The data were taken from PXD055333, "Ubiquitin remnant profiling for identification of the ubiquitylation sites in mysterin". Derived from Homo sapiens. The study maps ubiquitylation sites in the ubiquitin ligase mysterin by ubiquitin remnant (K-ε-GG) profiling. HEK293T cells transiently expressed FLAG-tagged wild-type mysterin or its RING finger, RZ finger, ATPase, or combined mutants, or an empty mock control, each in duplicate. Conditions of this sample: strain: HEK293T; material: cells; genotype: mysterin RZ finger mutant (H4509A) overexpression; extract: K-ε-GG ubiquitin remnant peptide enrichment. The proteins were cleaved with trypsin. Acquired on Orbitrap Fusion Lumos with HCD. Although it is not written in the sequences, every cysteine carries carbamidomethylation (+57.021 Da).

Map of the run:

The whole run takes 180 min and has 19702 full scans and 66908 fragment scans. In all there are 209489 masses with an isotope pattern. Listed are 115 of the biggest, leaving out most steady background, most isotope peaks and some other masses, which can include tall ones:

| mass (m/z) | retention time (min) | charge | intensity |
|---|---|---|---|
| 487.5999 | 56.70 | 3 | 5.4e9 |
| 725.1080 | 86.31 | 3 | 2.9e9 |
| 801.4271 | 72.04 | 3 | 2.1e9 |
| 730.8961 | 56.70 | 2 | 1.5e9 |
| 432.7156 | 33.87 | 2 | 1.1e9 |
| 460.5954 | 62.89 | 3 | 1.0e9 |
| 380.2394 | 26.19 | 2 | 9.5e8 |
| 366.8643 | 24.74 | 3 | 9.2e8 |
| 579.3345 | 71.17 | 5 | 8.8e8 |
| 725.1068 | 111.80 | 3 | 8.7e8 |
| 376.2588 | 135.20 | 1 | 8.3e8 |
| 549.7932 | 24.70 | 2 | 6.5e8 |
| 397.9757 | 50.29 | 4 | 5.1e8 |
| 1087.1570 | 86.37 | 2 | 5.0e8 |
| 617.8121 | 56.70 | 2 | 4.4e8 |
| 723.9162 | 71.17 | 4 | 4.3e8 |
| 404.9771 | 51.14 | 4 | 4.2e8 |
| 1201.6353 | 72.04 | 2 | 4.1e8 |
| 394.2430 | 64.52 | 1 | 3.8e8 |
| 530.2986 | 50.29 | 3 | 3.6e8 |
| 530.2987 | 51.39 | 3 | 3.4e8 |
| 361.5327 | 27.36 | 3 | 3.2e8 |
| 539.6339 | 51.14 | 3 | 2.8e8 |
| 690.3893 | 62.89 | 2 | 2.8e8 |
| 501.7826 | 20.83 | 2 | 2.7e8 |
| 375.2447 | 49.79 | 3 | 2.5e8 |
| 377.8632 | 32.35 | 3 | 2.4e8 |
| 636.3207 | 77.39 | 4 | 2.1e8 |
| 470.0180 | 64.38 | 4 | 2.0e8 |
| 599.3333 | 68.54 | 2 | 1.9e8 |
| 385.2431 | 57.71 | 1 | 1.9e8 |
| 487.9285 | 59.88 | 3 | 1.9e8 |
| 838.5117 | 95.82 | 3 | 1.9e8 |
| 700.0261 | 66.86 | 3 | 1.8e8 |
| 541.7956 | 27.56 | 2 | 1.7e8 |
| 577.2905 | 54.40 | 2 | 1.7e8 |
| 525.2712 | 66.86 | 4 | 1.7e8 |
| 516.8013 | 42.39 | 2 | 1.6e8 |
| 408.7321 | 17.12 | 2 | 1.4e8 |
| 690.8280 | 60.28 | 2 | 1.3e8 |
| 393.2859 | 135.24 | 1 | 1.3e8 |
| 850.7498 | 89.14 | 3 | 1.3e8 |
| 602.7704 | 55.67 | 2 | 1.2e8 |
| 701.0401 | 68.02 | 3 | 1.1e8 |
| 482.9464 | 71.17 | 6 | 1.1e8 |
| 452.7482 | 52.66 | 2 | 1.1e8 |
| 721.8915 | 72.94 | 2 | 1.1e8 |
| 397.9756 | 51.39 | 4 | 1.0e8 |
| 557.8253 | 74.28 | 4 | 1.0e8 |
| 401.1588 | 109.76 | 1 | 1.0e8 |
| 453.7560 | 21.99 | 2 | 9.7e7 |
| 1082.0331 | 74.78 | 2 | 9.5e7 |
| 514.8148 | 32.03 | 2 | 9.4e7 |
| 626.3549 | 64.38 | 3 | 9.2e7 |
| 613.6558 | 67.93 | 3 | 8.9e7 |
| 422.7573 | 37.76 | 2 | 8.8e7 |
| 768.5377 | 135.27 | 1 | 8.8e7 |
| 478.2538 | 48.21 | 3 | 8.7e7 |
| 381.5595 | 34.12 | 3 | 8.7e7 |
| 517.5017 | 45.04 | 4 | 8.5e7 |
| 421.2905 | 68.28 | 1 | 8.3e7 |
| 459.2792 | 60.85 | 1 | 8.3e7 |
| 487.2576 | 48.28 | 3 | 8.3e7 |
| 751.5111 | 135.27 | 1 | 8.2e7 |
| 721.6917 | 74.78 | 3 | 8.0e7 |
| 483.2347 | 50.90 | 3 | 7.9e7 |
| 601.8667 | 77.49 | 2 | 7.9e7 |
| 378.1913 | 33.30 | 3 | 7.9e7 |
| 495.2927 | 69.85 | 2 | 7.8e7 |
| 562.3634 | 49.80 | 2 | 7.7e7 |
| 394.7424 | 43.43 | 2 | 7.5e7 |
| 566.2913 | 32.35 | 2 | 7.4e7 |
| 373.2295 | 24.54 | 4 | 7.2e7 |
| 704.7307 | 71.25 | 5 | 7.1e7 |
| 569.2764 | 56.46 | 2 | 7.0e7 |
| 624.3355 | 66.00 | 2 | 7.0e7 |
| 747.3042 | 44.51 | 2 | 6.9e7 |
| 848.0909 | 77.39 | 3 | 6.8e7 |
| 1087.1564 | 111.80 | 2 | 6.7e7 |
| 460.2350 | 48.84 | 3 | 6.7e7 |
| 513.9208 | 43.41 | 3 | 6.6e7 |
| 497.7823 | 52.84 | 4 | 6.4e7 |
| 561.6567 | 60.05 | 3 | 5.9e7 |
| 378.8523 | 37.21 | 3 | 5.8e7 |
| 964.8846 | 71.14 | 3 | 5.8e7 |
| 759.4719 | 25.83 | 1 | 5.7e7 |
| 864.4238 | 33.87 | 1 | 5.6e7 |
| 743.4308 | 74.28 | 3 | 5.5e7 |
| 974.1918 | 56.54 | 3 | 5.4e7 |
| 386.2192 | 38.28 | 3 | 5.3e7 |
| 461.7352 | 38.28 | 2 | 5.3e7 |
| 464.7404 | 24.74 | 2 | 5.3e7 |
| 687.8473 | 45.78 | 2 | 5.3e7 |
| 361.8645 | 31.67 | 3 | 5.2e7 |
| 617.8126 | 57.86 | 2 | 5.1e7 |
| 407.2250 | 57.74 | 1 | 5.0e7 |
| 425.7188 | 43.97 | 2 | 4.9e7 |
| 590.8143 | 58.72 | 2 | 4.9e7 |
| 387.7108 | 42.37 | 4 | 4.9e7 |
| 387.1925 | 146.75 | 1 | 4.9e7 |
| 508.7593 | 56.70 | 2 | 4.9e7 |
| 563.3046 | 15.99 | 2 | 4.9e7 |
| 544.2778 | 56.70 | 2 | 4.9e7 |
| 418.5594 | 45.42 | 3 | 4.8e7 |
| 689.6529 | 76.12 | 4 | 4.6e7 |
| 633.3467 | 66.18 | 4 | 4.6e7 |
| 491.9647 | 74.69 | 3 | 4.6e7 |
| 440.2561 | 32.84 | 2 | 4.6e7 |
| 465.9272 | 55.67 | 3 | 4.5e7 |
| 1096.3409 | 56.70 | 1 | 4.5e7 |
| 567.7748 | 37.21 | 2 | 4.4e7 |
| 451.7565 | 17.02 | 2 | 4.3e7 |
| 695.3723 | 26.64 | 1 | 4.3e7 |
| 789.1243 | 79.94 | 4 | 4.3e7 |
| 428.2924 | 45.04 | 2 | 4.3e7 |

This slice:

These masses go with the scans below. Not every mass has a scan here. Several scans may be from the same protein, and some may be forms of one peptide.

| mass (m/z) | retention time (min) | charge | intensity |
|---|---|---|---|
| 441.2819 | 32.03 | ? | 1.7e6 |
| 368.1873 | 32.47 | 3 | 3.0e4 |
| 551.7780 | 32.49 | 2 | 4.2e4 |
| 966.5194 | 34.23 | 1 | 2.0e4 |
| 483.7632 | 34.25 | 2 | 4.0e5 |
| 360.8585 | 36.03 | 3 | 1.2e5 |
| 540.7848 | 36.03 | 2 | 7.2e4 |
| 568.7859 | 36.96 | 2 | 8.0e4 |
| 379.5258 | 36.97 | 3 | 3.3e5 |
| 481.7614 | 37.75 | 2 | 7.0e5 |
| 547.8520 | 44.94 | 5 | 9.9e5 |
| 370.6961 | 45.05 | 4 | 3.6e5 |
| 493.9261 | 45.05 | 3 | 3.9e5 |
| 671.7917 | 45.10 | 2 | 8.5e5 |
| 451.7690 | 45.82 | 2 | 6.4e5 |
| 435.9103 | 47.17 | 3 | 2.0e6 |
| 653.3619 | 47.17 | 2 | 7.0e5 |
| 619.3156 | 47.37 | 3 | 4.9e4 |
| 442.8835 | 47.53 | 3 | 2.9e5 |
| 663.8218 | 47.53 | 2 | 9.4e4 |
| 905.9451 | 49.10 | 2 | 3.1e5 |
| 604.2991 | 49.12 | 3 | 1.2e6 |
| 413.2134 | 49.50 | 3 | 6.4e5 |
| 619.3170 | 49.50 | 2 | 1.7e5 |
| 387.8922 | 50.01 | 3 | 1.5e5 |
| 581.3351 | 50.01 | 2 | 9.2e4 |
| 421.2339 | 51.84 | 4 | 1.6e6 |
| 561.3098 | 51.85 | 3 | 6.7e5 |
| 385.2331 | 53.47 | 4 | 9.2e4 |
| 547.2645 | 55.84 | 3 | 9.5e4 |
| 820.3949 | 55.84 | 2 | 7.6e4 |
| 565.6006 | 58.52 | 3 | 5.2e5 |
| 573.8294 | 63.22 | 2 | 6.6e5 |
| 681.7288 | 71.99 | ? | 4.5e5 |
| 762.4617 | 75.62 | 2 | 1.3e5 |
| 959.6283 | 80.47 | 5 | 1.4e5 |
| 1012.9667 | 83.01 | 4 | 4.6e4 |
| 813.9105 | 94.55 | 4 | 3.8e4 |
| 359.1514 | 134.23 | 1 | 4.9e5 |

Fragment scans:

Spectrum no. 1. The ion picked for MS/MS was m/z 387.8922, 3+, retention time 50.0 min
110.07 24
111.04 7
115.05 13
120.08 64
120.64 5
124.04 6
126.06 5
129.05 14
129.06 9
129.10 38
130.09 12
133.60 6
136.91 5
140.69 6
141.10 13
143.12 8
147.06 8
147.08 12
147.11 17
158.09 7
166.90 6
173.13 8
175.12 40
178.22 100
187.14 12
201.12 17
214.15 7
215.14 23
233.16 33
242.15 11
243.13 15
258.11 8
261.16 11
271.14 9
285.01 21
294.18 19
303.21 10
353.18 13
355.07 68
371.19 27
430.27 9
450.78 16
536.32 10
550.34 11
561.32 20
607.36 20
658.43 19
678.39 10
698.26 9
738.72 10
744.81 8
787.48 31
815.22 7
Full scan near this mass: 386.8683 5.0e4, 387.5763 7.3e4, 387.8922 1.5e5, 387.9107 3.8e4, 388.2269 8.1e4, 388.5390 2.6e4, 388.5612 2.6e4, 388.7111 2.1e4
Candidate peptides:
  LEQLAAK(+114.04)FK (98%)
From: E3 SUMO-protein ligase RanBP2 (RANBP2, P49792)
Fragment ions: [(120.08, "imm F"), (129.10, "y1-H2O"), (371.19, "b3"), (215.14, "a2"), (607.36, "y4"), (294.18, "y2"), (147.11, "y1"), (243.13, "b2"), (353.18, "b3-H2O"), (130.09, "y1-NH3"), (536.32, "y3"), (678.39, "y5")]

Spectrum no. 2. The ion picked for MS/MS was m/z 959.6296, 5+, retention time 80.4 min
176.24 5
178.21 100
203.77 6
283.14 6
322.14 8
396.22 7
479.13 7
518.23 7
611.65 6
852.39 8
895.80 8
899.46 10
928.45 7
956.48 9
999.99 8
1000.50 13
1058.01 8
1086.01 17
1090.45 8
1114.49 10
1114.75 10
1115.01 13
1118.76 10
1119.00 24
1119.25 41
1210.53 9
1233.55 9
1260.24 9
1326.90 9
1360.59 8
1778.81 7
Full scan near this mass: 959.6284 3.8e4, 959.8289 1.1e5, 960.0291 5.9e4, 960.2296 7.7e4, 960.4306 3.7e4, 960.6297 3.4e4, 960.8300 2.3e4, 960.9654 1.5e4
Candidate peptides: no confident match

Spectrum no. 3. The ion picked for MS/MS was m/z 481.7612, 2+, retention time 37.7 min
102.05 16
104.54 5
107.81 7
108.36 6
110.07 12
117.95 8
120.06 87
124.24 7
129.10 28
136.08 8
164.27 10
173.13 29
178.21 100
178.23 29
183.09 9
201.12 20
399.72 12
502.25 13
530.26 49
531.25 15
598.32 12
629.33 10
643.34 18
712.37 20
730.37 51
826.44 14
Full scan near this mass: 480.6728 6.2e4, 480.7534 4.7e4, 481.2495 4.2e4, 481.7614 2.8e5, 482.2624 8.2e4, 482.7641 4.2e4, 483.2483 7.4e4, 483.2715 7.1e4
Candidate peptides:
  VTK(+114.04)GETLT (99%)
From: Protein BRICK1 (BRK1, Q8WUW1)
Fragment ions: [(120.06, "y1"), (730.37, "b6"), (530.26, "int. TK(+114.04)GE"), (173.13, "a2"), (201.12, "b2"), (712.37, "b6-H2O"), (102.05, "y1-H2O"), (826.44, "b7-NH3"), (502.25, "y5-H2O"), (629.33, "b5")]

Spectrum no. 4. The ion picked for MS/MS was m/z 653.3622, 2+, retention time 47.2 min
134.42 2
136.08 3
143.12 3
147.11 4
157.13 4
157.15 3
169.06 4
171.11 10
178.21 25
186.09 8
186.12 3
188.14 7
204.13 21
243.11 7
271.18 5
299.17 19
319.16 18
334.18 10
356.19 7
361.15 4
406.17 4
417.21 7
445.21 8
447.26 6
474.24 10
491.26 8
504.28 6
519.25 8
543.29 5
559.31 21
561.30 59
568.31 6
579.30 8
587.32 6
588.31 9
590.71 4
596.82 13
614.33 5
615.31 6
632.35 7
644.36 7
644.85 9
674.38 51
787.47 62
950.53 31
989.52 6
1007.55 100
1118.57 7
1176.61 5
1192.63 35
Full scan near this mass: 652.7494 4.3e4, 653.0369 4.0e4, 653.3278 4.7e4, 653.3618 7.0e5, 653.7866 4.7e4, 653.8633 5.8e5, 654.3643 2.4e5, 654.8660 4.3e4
Candidate peptides:
  IGQGYLIK(+114.04)DGK (99%)
From: Large ribosomal subunit protein uL3 (RPL3, P39023)
Fragment ions: [(1007.55, "y8"), (787.47, "y6"), (561.30, "y4"), (674.38, "y5"), (1192.63, "y10"), (950.53, "y7"), (559.31, "y9-H2O++"), (204.13, "y2"), (299.17, "b3"), (319.16, "y3"), (596.82, "y10++"), (334.18, "int. GYL"), (171.11, "b2"), (588.31, "y10-NH3++"), (644.85, "prec-NH3++"), (491.26, "a5"), (186.09, "int. GQ"), (519.25, "b5"), (644.36, "prec-H2O++"), (1118.57, "y9-NH3"), (356.19, "b4"), (632.35, "b6"), (243.11, "int. GQG"), (504.28, "y8++"), (447.26, "int. GYLI"), (568.31, "y9++"), (615.31, "b6-NH3"), (543.29, "y4-H2O"), (271.18, "a3"), (614.33, "b6-H2O"), (406.17, "int. GQGY"), (147.11, "y1"), (186.12, "y2-H2O"), (136.08, "imm Y"), (143.12, "a2")]

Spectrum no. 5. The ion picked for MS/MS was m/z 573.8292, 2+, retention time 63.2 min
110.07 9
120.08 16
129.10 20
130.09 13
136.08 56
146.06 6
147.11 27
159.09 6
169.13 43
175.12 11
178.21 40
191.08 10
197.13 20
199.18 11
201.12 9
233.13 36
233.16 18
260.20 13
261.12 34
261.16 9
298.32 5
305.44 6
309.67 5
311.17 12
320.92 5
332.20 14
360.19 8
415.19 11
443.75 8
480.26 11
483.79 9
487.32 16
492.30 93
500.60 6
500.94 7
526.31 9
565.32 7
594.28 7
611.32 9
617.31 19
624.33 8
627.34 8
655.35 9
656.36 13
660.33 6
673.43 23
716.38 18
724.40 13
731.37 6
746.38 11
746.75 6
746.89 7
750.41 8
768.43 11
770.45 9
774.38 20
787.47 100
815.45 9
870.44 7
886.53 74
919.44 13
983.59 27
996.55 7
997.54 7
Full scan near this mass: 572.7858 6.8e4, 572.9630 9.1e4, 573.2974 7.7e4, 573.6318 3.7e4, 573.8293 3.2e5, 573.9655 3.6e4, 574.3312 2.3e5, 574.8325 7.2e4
Candidate peptides:
  YPVNSVNILK (99%)
From: T-complex protein 1 subunit alpha (TCP1, P17987)
Fragment ions: [(787.47, "y7"), (492.30, "y9++"), (886.53, "y8"), (136.08, "imm Y"), (169.13, "int. PV-CO"), (233.13, "a2"), (261.12, "b2"), (147.11, "y1"), (983.59, "y9"), (673.43, "y6"), (197.13, "int. PV"), (774.38, "b7"), (129.10, "y1-H2O"), (487.32, "y4"), (332.20, "a3"), (130.09, "y1-NH3"), (260.20, "y2"), (311.17, "int. PVN"), (415.19, "int. NSVN"), (746.38, "a7"), (483.79, "y9-NH3++"), (611.32, "int. PVNSVN"), (360.19, "b3"), (870.44, "b8-NH3"), (565.32, "prec-NH3++"), (660.33, "b6")]

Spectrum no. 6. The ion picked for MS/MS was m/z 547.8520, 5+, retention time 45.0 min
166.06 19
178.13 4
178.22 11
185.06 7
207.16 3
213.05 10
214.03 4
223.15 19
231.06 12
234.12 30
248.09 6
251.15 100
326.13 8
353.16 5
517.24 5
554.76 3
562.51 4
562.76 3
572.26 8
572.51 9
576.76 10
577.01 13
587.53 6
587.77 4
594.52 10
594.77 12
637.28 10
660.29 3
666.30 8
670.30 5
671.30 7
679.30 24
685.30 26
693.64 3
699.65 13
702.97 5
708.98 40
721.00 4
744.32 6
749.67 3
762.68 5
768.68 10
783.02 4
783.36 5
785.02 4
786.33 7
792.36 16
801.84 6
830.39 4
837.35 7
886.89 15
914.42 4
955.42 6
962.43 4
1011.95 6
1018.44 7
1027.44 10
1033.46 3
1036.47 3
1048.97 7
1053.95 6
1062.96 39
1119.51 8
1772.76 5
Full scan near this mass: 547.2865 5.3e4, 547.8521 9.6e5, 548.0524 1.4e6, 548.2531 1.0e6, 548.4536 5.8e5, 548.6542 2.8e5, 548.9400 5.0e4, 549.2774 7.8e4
Candidate peptides:
  LHPESK(+114.04)DDKHGSYEDAVHSGALND (80%)
  LHPESKDDK(+114.04)HGSYEDAVHSGALND (10%)
From: T-complex protein 1 subunit alpha (TCP1, P17987)
Fragment ions (best match): [(251.15, "b2"), (223.15, "a2"), (792.36, "b21+++"), (231.06, "y2-NH3"), (768.68, "b20+++"), (671.30, "int. PESK(+114.04)D"), (786.33, "int. PESK(+114.04)DD"), (248.09, "y2"), (1011.95, "b17++"), (353.16, "int. HSGA"), (962.43, "b16++"), (1036.47, "b8"), (749.67, "b19+++")]

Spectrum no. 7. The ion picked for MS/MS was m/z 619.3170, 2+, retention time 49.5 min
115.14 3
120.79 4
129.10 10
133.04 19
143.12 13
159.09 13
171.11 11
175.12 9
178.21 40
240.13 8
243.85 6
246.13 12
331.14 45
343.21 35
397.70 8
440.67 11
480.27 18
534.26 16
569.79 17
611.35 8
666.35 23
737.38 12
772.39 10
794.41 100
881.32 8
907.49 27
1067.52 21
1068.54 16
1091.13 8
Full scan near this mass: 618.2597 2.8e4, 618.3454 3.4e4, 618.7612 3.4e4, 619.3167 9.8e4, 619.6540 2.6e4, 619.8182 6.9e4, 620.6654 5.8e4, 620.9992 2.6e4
Candidate peptides:
  VACIGAWHPAR (99%)
From: Large ribosomal subunit protein uL3 (RPL3, P39023) (or a close relative)
Fragment ions: [(794.41, "y7"), (331.14, "b3"), (343.21, "y3"), (907.49, "y8"), (666.35, "y5"), (1067.52, "y9"), (133.04, "imm C(cam)"), (480.27, "y4"), (569.79, "y10++"), (534.26, "y9++"), (159.09, "imm W"), (143.12, "a2"), (737.38, "y6"), (171.11, "b2"), (175.12, "y1"), (397.70, "y7++")]

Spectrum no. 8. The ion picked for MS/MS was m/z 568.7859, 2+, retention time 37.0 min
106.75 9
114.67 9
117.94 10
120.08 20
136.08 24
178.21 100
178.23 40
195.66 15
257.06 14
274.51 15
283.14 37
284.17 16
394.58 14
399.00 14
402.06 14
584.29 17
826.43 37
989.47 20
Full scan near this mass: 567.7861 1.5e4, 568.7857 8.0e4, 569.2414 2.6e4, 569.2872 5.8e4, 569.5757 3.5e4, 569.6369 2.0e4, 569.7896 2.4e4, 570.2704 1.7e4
Candidate peptides:
  FYK(+114.04)NWHK (98%)
From: Large ribosomal subunit protein uL3 (RPL3, P39023)
Fragment ions: [(283.14, "a2"), (826.43, "y5"), (136.08, "imm Y"), (120.08, "imm F"), (584.29, "y4"), (284.17, "y2")]

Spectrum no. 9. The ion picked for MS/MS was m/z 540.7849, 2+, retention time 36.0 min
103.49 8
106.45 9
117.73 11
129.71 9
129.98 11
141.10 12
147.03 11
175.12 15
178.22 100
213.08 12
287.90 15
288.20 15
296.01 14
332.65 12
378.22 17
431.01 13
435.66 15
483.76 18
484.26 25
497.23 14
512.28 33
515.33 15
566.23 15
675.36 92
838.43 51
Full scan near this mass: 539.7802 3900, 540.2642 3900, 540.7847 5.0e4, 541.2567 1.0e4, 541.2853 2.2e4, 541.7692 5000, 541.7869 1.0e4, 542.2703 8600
Candidate peptides:
  K(+114.04)YCQVIR (99%)
From: Large ribosomal subunit protein uL3 (RPL3, P39023)
Fragment ions: [(675.36, "y5"), (838.43, "y6"), (378.22, "a2"), (175.12, "y1"), (515.33, "y4"), (288.20, "y2"), (566.23, "b3")]

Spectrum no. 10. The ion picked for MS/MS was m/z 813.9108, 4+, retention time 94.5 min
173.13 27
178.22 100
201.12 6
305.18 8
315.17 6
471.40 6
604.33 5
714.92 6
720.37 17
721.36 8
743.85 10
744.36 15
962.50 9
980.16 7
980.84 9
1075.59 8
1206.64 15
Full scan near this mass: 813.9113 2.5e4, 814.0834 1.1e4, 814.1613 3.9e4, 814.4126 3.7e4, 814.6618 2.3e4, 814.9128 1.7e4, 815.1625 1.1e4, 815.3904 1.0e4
Candidate peptides:
  SINPLGGFVHYGEVTNDFVMLK(+114.04)GCVVGTK (90%)
From: Large ribosomal subunit protein uL3 (RPL3, P39023)
Fragment ions: [(173.13, "a2"), (720.37, "y7"), (1206.64, "y10"), (744.36, "y19+++"), (962.50, "y8"), (305.18, "y3"), (1075.59, "y9"), (980.16, "y26+++"), (315.17, "b3"), (201.12, "b2")]

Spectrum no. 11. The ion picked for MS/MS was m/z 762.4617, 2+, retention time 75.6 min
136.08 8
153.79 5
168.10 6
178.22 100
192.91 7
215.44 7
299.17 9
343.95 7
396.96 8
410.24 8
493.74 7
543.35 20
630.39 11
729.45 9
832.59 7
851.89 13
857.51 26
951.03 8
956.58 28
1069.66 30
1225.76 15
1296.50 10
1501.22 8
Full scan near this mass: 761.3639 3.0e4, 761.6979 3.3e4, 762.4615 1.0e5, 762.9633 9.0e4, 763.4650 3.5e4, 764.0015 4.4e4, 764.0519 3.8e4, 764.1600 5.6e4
Candidate peptides:
  LGQGVLVQVSPSLVK (99%)
From: Exosome complex component RRP4 (EXOSC2, Q13868)
Fragment ions: [(1069.66, "y10"), (956.58, "y9"), (857.51, "y8"), (543.35, "y5"), (1225.76, "y12"), (630.39, "y6"), (729.45, "y7"), (299.17, "b3")]

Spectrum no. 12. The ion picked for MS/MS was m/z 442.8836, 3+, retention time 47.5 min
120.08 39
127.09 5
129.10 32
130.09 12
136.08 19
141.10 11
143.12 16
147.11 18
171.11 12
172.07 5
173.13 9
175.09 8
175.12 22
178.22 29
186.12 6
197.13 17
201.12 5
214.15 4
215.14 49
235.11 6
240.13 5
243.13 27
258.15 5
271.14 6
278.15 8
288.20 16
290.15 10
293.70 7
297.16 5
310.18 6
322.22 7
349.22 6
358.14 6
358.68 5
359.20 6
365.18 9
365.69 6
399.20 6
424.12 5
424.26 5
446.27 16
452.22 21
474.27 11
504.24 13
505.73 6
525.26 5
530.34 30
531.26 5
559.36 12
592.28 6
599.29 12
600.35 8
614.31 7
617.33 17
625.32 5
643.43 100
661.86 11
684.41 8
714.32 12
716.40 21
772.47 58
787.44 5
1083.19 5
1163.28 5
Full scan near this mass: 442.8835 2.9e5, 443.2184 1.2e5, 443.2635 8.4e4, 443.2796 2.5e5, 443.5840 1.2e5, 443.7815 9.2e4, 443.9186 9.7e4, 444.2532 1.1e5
Candidate peptides:
  QLEK(+114.04)DFSSMK (99%)
From: Large ribosomal subunit protein uL3 (RPL3, P39023)
Fragment ions: [(120.08, "imm F"), (129.10, "y1-H2O"), (452.22, "y4"), (147.11, "y1"), (130.09, "y1-NH3"), (599.29, "y5"), (714.32, "y6"), (365.18, "y3"), (278.15, "y2"), (525.26, "b8++"), (214.15, "a2")]

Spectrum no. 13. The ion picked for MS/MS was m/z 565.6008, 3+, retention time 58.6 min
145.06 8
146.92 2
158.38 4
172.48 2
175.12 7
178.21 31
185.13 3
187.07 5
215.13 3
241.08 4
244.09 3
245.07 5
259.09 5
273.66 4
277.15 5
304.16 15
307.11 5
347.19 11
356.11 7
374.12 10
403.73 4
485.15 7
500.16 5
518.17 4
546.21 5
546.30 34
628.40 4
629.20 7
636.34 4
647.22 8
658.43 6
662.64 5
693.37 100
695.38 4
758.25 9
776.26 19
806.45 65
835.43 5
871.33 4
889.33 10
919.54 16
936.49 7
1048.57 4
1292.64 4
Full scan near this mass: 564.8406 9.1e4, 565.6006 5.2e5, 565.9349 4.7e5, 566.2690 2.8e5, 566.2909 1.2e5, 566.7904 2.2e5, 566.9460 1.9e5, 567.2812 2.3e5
Candidate peptides:
  SGEEDEEILFK(+114.04)ER (99%)
From: E3 SUMO-protein ligase RanBP2 (RANBP2, P49792)
Fragment ions: [(693.37, "y4"), (806.45, "y5"), (546.30, "y3"), (776.26, "b7"), (919.54, "y6"), (304.16, "y2"), (347.19, "y4++"), (374.12, "int. EED"), (889.33, "b8"), (758.25, "b7-H2O"), (647.22, "b6"), (145.06, "b2"), (629.20, "b6-H2O"), (356.11, "int. EED-H2O"), (175.12, "y1"), (259.09, "int. EE"), (500.16, "b5-H2O"), (187.07, "int. GE"), (245.07, "int. ED"), (1292.64, "y9"), (518.17, "b5"), (1048.57, "y7"), (403.73, "y5++"), (871.33, "b8-H2O"), (273.66, "y3++"), (241.08, "int. EE-H2O")]

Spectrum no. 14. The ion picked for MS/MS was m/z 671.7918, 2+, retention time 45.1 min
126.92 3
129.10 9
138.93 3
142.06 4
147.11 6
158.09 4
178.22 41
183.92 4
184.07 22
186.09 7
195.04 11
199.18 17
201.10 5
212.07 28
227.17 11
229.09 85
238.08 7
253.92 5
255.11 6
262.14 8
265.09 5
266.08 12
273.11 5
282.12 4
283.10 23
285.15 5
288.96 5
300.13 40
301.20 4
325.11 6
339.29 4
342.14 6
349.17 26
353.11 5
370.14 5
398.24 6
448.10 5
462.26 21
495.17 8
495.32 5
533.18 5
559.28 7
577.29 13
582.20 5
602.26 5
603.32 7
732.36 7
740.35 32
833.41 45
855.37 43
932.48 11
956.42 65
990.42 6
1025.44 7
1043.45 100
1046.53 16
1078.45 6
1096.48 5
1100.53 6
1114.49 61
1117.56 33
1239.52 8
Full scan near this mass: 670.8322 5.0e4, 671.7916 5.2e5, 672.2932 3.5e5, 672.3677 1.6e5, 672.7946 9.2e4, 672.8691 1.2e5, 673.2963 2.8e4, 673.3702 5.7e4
Candidate peptides:
  NNASTDYDLSDK (99%)
From: Large ribosomal subunit protein uL3 (RPL3, P39023)
Fragment ions: [(1043.45, "y9"), (229.09, "b2"), (956.42, "y8"), (1114.49, "y10"), (855.37, "y7"), (300.13, "b3"), (740.35, "y6"), (212.07, "b2-NH3"), (349.17, "y3"), (283.10, "b3-NH3"), (462.26, "y4"), (577.29, "y5"), (129.10, "y1-H2O"), (495.17, "int. TDYD"), (262.14, "y2"), (559.28, "y5-H2O"), (186.09, "int. NA"), (1025.44, "y9-H2O"), (147.11, "y1"), (1096.48, "y10-H2O"), (201.10, "a2"), (370.14, "b4-NH3"), (282.12, "b3-H2O"), (158.09, "int. NA-CO")]

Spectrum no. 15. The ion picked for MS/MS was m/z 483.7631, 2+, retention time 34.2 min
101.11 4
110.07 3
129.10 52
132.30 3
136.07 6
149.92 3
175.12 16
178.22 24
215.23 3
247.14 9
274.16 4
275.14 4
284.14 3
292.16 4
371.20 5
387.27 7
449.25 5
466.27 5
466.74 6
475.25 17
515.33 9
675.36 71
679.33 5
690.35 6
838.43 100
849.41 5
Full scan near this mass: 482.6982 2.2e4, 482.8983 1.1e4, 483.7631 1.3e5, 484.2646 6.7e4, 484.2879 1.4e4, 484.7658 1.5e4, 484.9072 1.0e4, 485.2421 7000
Relative to scan 9, the neutral mass is about 114.04 Da lighter. The peaks in common include scan 9's y1, y4, y5 and y6.
Candidate peptides:
  KYCQVIR (99%)
From: Large ribosomal subunit protein uL3 (RPL3, P39023)
Fragment ions: [(838.43, "y6"), (675.36, "y5"), (475.25, "prec-NH3++"), (175.12, "y1"), (515.33, "y4"), (387.27, "y3"), (136.07, "imm Y"), (679.33, "b5"), (275.14, "b2-NH3"), (292.16, "b2"), (274.16, "b2-H2O"), (101.11, "a1")]

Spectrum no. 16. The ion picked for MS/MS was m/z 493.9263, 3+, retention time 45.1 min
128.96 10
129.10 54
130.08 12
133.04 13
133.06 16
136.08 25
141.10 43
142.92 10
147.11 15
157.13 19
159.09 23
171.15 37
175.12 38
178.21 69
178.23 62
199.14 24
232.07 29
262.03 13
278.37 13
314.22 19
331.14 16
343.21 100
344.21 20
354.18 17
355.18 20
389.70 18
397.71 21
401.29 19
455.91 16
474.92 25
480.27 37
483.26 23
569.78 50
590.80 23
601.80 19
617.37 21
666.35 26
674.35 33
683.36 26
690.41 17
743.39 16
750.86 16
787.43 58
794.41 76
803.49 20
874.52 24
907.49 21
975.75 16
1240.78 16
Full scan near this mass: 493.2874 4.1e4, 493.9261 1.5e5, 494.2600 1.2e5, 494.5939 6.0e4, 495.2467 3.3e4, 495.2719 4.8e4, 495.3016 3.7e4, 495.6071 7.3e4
Against scan 7, the neutral mass is about 242.14 Da heavier. Recurring here: scan 7's y1, y3, y4, y5, y7, y7++, y8 and y10++.
Candidate peptides:
  K(+114.04)VACIGAWHPAR (99%)
From: Large ribosomal subunit protein uL3 (RPL3, P39023) (or a close relative)
Fragment ions: [(343.21, "y3"), (794.41, "y7"), (569.78, "y10++"), (175.12, "y1"), (480.27, "y4"), (666.35, "y5"), (159.09, "imm W"), (397.71, "y7++"), (907.49, "y8"), (314.22, "a2"), (743.39, "b6"), (331.14, "int. VAC"), (133.04, "imm C(cam)")]

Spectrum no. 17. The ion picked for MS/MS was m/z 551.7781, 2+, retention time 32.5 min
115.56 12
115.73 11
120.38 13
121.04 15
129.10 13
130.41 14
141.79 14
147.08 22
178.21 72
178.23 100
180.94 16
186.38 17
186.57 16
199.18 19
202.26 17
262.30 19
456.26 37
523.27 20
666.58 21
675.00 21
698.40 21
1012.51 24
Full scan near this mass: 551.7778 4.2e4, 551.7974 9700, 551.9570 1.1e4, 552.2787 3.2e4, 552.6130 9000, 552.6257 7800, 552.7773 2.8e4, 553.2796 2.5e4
Candidate peptides:
  DRIAK(+114.04)EEGA (90%)
From: Large ribosomal subunit protein uL3 (RPL3, P39023)
Fragment ions: [(456.26, "b4"), (147.08, "y2"), (698.40, "b5")]

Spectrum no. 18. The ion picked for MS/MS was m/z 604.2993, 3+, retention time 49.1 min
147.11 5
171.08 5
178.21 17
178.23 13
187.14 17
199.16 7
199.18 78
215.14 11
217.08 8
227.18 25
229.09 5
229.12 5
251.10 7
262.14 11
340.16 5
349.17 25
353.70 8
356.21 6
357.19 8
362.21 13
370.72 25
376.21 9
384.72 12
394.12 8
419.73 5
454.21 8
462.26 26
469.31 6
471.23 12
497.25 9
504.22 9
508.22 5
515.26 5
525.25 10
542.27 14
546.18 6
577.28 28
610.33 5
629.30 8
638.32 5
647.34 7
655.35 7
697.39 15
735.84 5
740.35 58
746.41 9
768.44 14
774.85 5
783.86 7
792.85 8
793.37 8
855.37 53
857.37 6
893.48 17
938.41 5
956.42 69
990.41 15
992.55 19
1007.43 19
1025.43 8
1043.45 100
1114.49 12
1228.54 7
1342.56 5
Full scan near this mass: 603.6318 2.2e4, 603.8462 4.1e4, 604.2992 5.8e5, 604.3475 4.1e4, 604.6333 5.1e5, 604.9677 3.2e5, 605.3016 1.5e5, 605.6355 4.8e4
Against scan 14, this peptide measures about 468.31 Da heavier. Shared peaks include scan 14's y3, y4, y5, y6, y7, y8, y9 and y10. Moved by the same mass: that scan's b2 to 697.39 (b5 here), b3 to 768.44 (b6 here).
Candidate peptides:
  LIK(+114.04)NNASTDYDLSDK (99%)
From: Large ribosomal subunit protein uL3 (RPL3, P39023)
Fragment ions: [(1043.45, "y9"), (199.18, "a2"), (956.42, "y8"), (740.35, "y6"), (855.37, "y7"), (577.28, "y5"), (462.26, "y4"), (349.17, "y3"), (227.18, "b2"), (697.39, "b5"), (542.27, "int. K(+114.04)NNA"), (768.44, "b6"), (384.72, "b6++"), (471.23, "int. K(+114.04)NN"), (1114.49, "y10"), (262.14, "y2"), (376.21, "b6-NH3++"), (1025.43, "y9-H2O"), (394.12, "int. DYD"), (357.19, "int. K(+114.04)N"), (217.08, "int. TD"), (783.86, "y13-H2O++"), (1228.54, "y11"), (469.31, "b3"), (419.73, "b7-NH3++"), (147.11, "y1"), (938.41, "y8-H2O"), (229.12, "int. DL"), (229.09, "int. NN")]

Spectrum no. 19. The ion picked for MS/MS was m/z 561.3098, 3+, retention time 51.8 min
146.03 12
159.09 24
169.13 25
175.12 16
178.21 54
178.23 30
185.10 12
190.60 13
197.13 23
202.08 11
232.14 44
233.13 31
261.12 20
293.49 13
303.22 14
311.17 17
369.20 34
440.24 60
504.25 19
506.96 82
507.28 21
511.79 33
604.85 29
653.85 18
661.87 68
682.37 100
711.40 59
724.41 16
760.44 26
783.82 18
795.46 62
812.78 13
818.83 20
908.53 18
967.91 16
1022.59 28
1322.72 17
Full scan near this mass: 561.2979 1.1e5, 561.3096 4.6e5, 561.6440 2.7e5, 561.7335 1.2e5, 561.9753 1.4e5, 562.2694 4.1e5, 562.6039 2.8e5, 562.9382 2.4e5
Compared with scan 5, this peptide measures about 535.26 Da heavier. Shared peaks include that scan's b2. Shifted by that mass: scan 5's y1 to 682.37 (y5 here), y2 to 795.46 (y6 here), y4 to 1022.59 (y8 here), y7 to 1322.72 (y11 here).
Candidate peptides:
  YPVNSVNILK(+114.04)AHGR (99%)
From: T-complex protein 1 subunit alpha (TCP1, P17987)
Fragment ions: [(682.37, "y5"), (506.96, "y13+++"), (661.87, "y11++"), (795.46, "y6"), (440.24, "y4"), (711.40, "y12++"), (232.14, "y2"), (369.20, "y3"), (511.79, "y8++"), (233.13, "a2"), (604.85, "y10++"), (1022.59, "y8"), (169.13, "int. PV-CO"), (197.13, "int. PV"), (261.12, "b2"), (311.17, "int. PVN"), (1322.72, "y11"), (175.12, "y1"), (185.10, "y3++"), (202.08, "int. NS")]

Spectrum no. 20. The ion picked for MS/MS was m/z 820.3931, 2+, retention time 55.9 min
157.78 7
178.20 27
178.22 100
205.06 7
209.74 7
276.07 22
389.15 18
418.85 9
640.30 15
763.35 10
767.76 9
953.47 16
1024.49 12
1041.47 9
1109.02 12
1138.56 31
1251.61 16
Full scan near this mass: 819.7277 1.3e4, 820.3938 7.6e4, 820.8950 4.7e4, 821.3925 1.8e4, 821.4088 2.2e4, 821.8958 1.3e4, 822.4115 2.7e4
Candidate peptides:
  DCLINAAK(+114.04)TSMSSK (90%)
From: T-complex protein 1 subunit alpha (TCP1, P17987)
Fragment ions: [(1138.56, "y10"), (276.07, "b2"), (389.15, "b3"), (953.47, "y8"), (640.30, "y6")]

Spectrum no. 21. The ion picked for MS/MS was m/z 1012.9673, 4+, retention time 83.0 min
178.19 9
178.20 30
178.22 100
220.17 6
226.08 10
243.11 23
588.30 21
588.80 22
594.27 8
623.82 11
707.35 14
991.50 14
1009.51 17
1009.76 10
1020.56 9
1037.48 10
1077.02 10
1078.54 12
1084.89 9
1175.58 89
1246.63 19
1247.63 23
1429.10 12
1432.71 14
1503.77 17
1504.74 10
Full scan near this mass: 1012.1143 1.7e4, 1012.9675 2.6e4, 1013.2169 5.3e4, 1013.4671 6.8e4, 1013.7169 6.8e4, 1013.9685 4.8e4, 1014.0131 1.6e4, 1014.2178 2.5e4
Candidate peptides:
  NQDDFECVTTLEGHENEVK(+114.04)SVAWAPSGNLLATCSR (60%)
  something else (40%)
From: Probable cytosolic iron-sulfur protein assembly protein CIAO1 (CIAO1, O76071), if the peptide is right
Fragment ions: [(1175.58, "y11"), (1247.63, "y12 iso1"), (243.11, "b2"), (588.80, "y11++ iso1"), (588.30, "y11++"), (1246.63, "y12"), (991.50, "y9"), (1432.71, "y13"), (707.35, "y6"), (1078.54, "y10"), (623.82, "y12++"), (226.08, "b2-NH3"), (594.27, "y5")]

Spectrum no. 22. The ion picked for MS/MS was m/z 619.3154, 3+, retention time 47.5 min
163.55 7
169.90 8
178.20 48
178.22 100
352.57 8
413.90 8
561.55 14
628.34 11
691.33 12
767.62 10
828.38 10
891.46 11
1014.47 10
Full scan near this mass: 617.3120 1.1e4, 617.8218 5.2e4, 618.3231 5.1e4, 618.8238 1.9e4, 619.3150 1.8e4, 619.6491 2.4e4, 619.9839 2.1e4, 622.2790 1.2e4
Candidate peptides:
  LSSALQK(+114.04)WHPSDSSAK (60%)
  something else (40%)
From: Tuftelin-interacting protein 11 (TFIP11, Q9UBB9), if the peptide is right
Fragment ions: [(691.33, "y7"), (1014.47, "y9"), (828.38, "y8")]

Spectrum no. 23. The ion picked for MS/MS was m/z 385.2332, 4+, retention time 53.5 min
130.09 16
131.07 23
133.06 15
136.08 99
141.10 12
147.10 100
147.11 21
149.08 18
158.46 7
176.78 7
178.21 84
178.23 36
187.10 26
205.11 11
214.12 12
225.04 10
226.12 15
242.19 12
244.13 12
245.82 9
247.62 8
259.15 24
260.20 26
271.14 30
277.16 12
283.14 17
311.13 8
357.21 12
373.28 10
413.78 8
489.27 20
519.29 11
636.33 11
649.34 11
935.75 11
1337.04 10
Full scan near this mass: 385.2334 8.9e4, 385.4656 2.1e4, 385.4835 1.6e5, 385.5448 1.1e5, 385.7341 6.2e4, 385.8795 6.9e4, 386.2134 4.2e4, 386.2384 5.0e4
Candidate peptides:
  K(+114.04)IYKIGQGYLIK (80%)
  KIYK(+114.04)IGQGYLIK (10%)
From: Large ribosomal subunit protein uL3 (RPL3, P39023)
Fragment ions (best match): [(136.08, "imm Y"), (260.20, "y2"), (147.11, "y1"), (130.09, "y1-NH3"), (242.19, "y2-H2O"), (519.29, "b3"), (373.28, "y3")]

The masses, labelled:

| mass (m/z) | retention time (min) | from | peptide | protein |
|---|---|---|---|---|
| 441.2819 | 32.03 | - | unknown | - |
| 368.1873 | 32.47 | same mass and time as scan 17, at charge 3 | DRIAK(+114.04)EEGA | RPL3 |
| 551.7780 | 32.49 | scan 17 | DRIAK(+114.04)EEGA | RPL3 |
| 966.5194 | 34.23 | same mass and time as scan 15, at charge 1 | KYCQVIR | RPL3 |
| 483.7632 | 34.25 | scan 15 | KYCQVIR | RPL3 |
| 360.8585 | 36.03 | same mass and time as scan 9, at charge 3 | K(+114.04)YCQVIR | RPL3 |
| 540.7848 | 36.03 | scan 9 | K(+114.04)YCQVIR | RPL3 |
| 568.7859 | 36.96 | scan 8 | FYK(+114.04)NWHK | RPL3 |
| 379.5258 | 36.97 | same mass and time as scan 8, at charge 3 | FYK(+114.04)NWHK | RPL3 |
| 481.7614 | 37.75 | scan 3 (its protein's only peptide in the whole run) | VTK(+114.04)GETLT | BRK1 (rests on one peptide) |
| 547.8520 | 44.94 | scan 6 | LHPESK(+114.04)DDKHGSYEDAVHSGALND (site uncertain) | TCP1 |
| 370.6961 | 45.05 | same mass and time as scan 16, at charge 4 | K(+114.04)VACIGAWHPAR | RPL3 (or a close relative) |
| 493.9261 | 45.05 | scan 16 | K(+114.04)VACIGAWHPAR | RPL3 (or a close relative) |
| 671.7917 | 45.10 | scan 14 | NNASTDYDLSDK | RPL3 |
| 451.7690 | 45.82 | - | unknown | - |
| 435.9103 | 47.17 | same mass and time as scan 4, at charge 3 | IGQGYLIK(+114.04)DGK | RPL3 |
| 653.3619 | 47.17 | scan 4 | IGQGYLIK(+114.04)DGK | RPL3 |
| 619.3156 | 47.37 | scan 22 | LSSALQK(+114.04)WHPSDSSAK (uncertain) | TFIP11, if the peptide is right |
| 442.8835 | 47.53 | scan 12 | QLEK(+114.04)DFSSMK | RPL3 |
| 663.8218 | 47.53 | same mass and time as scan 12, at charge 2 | QLEK(+114.04)DFSSMK | RPL3 |
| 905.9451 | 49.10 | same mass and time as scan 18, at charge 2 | LIK(+114.04)NNASTDYDLSDK | RPL3 |
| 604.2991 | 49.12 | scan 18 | LIK(+114.04)NNASTDYDLSDK | RPL3 |
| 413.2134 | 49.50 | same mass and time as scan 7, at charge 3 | VACIGAWHPAR | RPL3 (or a close relative) |
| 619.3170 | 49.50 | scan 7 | VACIGAWHPAR | RPL3 (or a close relative) |
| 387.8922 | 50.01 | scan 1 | LEQLAAK(+114.04)FK | RANBP2 |
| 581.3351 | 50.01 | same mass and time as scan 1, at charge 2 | LEQLAAK(+114.04)FK | RANBP2 |
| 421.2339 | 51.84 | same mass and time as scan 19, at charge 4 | YPVNSVNILK(+114.04)AHGR | TCP1 |
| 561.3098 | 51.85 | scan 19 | YPVNSVNILK(+114.04)AHGR | TCP1 |
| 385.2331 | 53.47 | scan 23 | K(+114.04)IYKIGQGYLIK (site uncertain) | RPL3 |
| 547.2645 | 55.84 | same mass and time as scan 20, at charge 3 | DCLINAAK(+114.04)TSMSSK | TCP1 |
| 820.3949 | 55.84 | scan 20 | DCLINAAK(+114.04)TSMSSK | TCP1 |
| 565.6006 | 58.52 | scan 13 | SGEEDEEILFK(+114.04)ER | RANBP2 |
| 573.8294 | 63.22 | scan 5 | YPVNSVNILK | TCP1 |
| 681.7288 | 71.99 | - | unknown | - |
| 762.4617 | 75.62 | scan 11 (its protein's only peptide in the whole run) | LGQGVLVQVSPSLVK | EXOSC2 (rests on one peptide) |
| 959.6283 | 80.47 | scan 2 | unknown | - |
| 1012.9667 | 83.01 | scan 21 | NQDDFECVTTLEGHENEVK(+114.04)SVAWAPSGNLLATCSR (uncertain) | CIAO1, if the peptide is right |
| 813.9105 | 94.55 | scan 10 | SINPLGGFVHYGEVTNDFVMLK(+114.04)GCVVGTK | RPL3 |
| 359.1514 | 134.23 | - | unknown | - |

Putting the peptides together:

- Scans 1 and 13: 2 peptides of E3 SUMO-protein ligase RanBP2 (RANBP2, P49792). These scans cover residues 2119-2127 and 2925-2937 of its 3224 residues.
- Scans 4, 7, 8, 9, 10, 12, 14, 15, 16, 17, 18 and 23: 11 peptides of Large ribosomal subunit protein uL3 (RPL3, P39023). These scans cover residues 118-124, 145-161, 250-261, 283-341 and 395-403 of its 403 residues. 2 of the peptides could also come from a close relative.
- Scans 5, 6, 19 and 20: 4 peptides of T-complex protein 1 subunit alpha (TCP1, P17987). These scans cover residues 146-159, 190-203 and 533-556 of its 556 residues.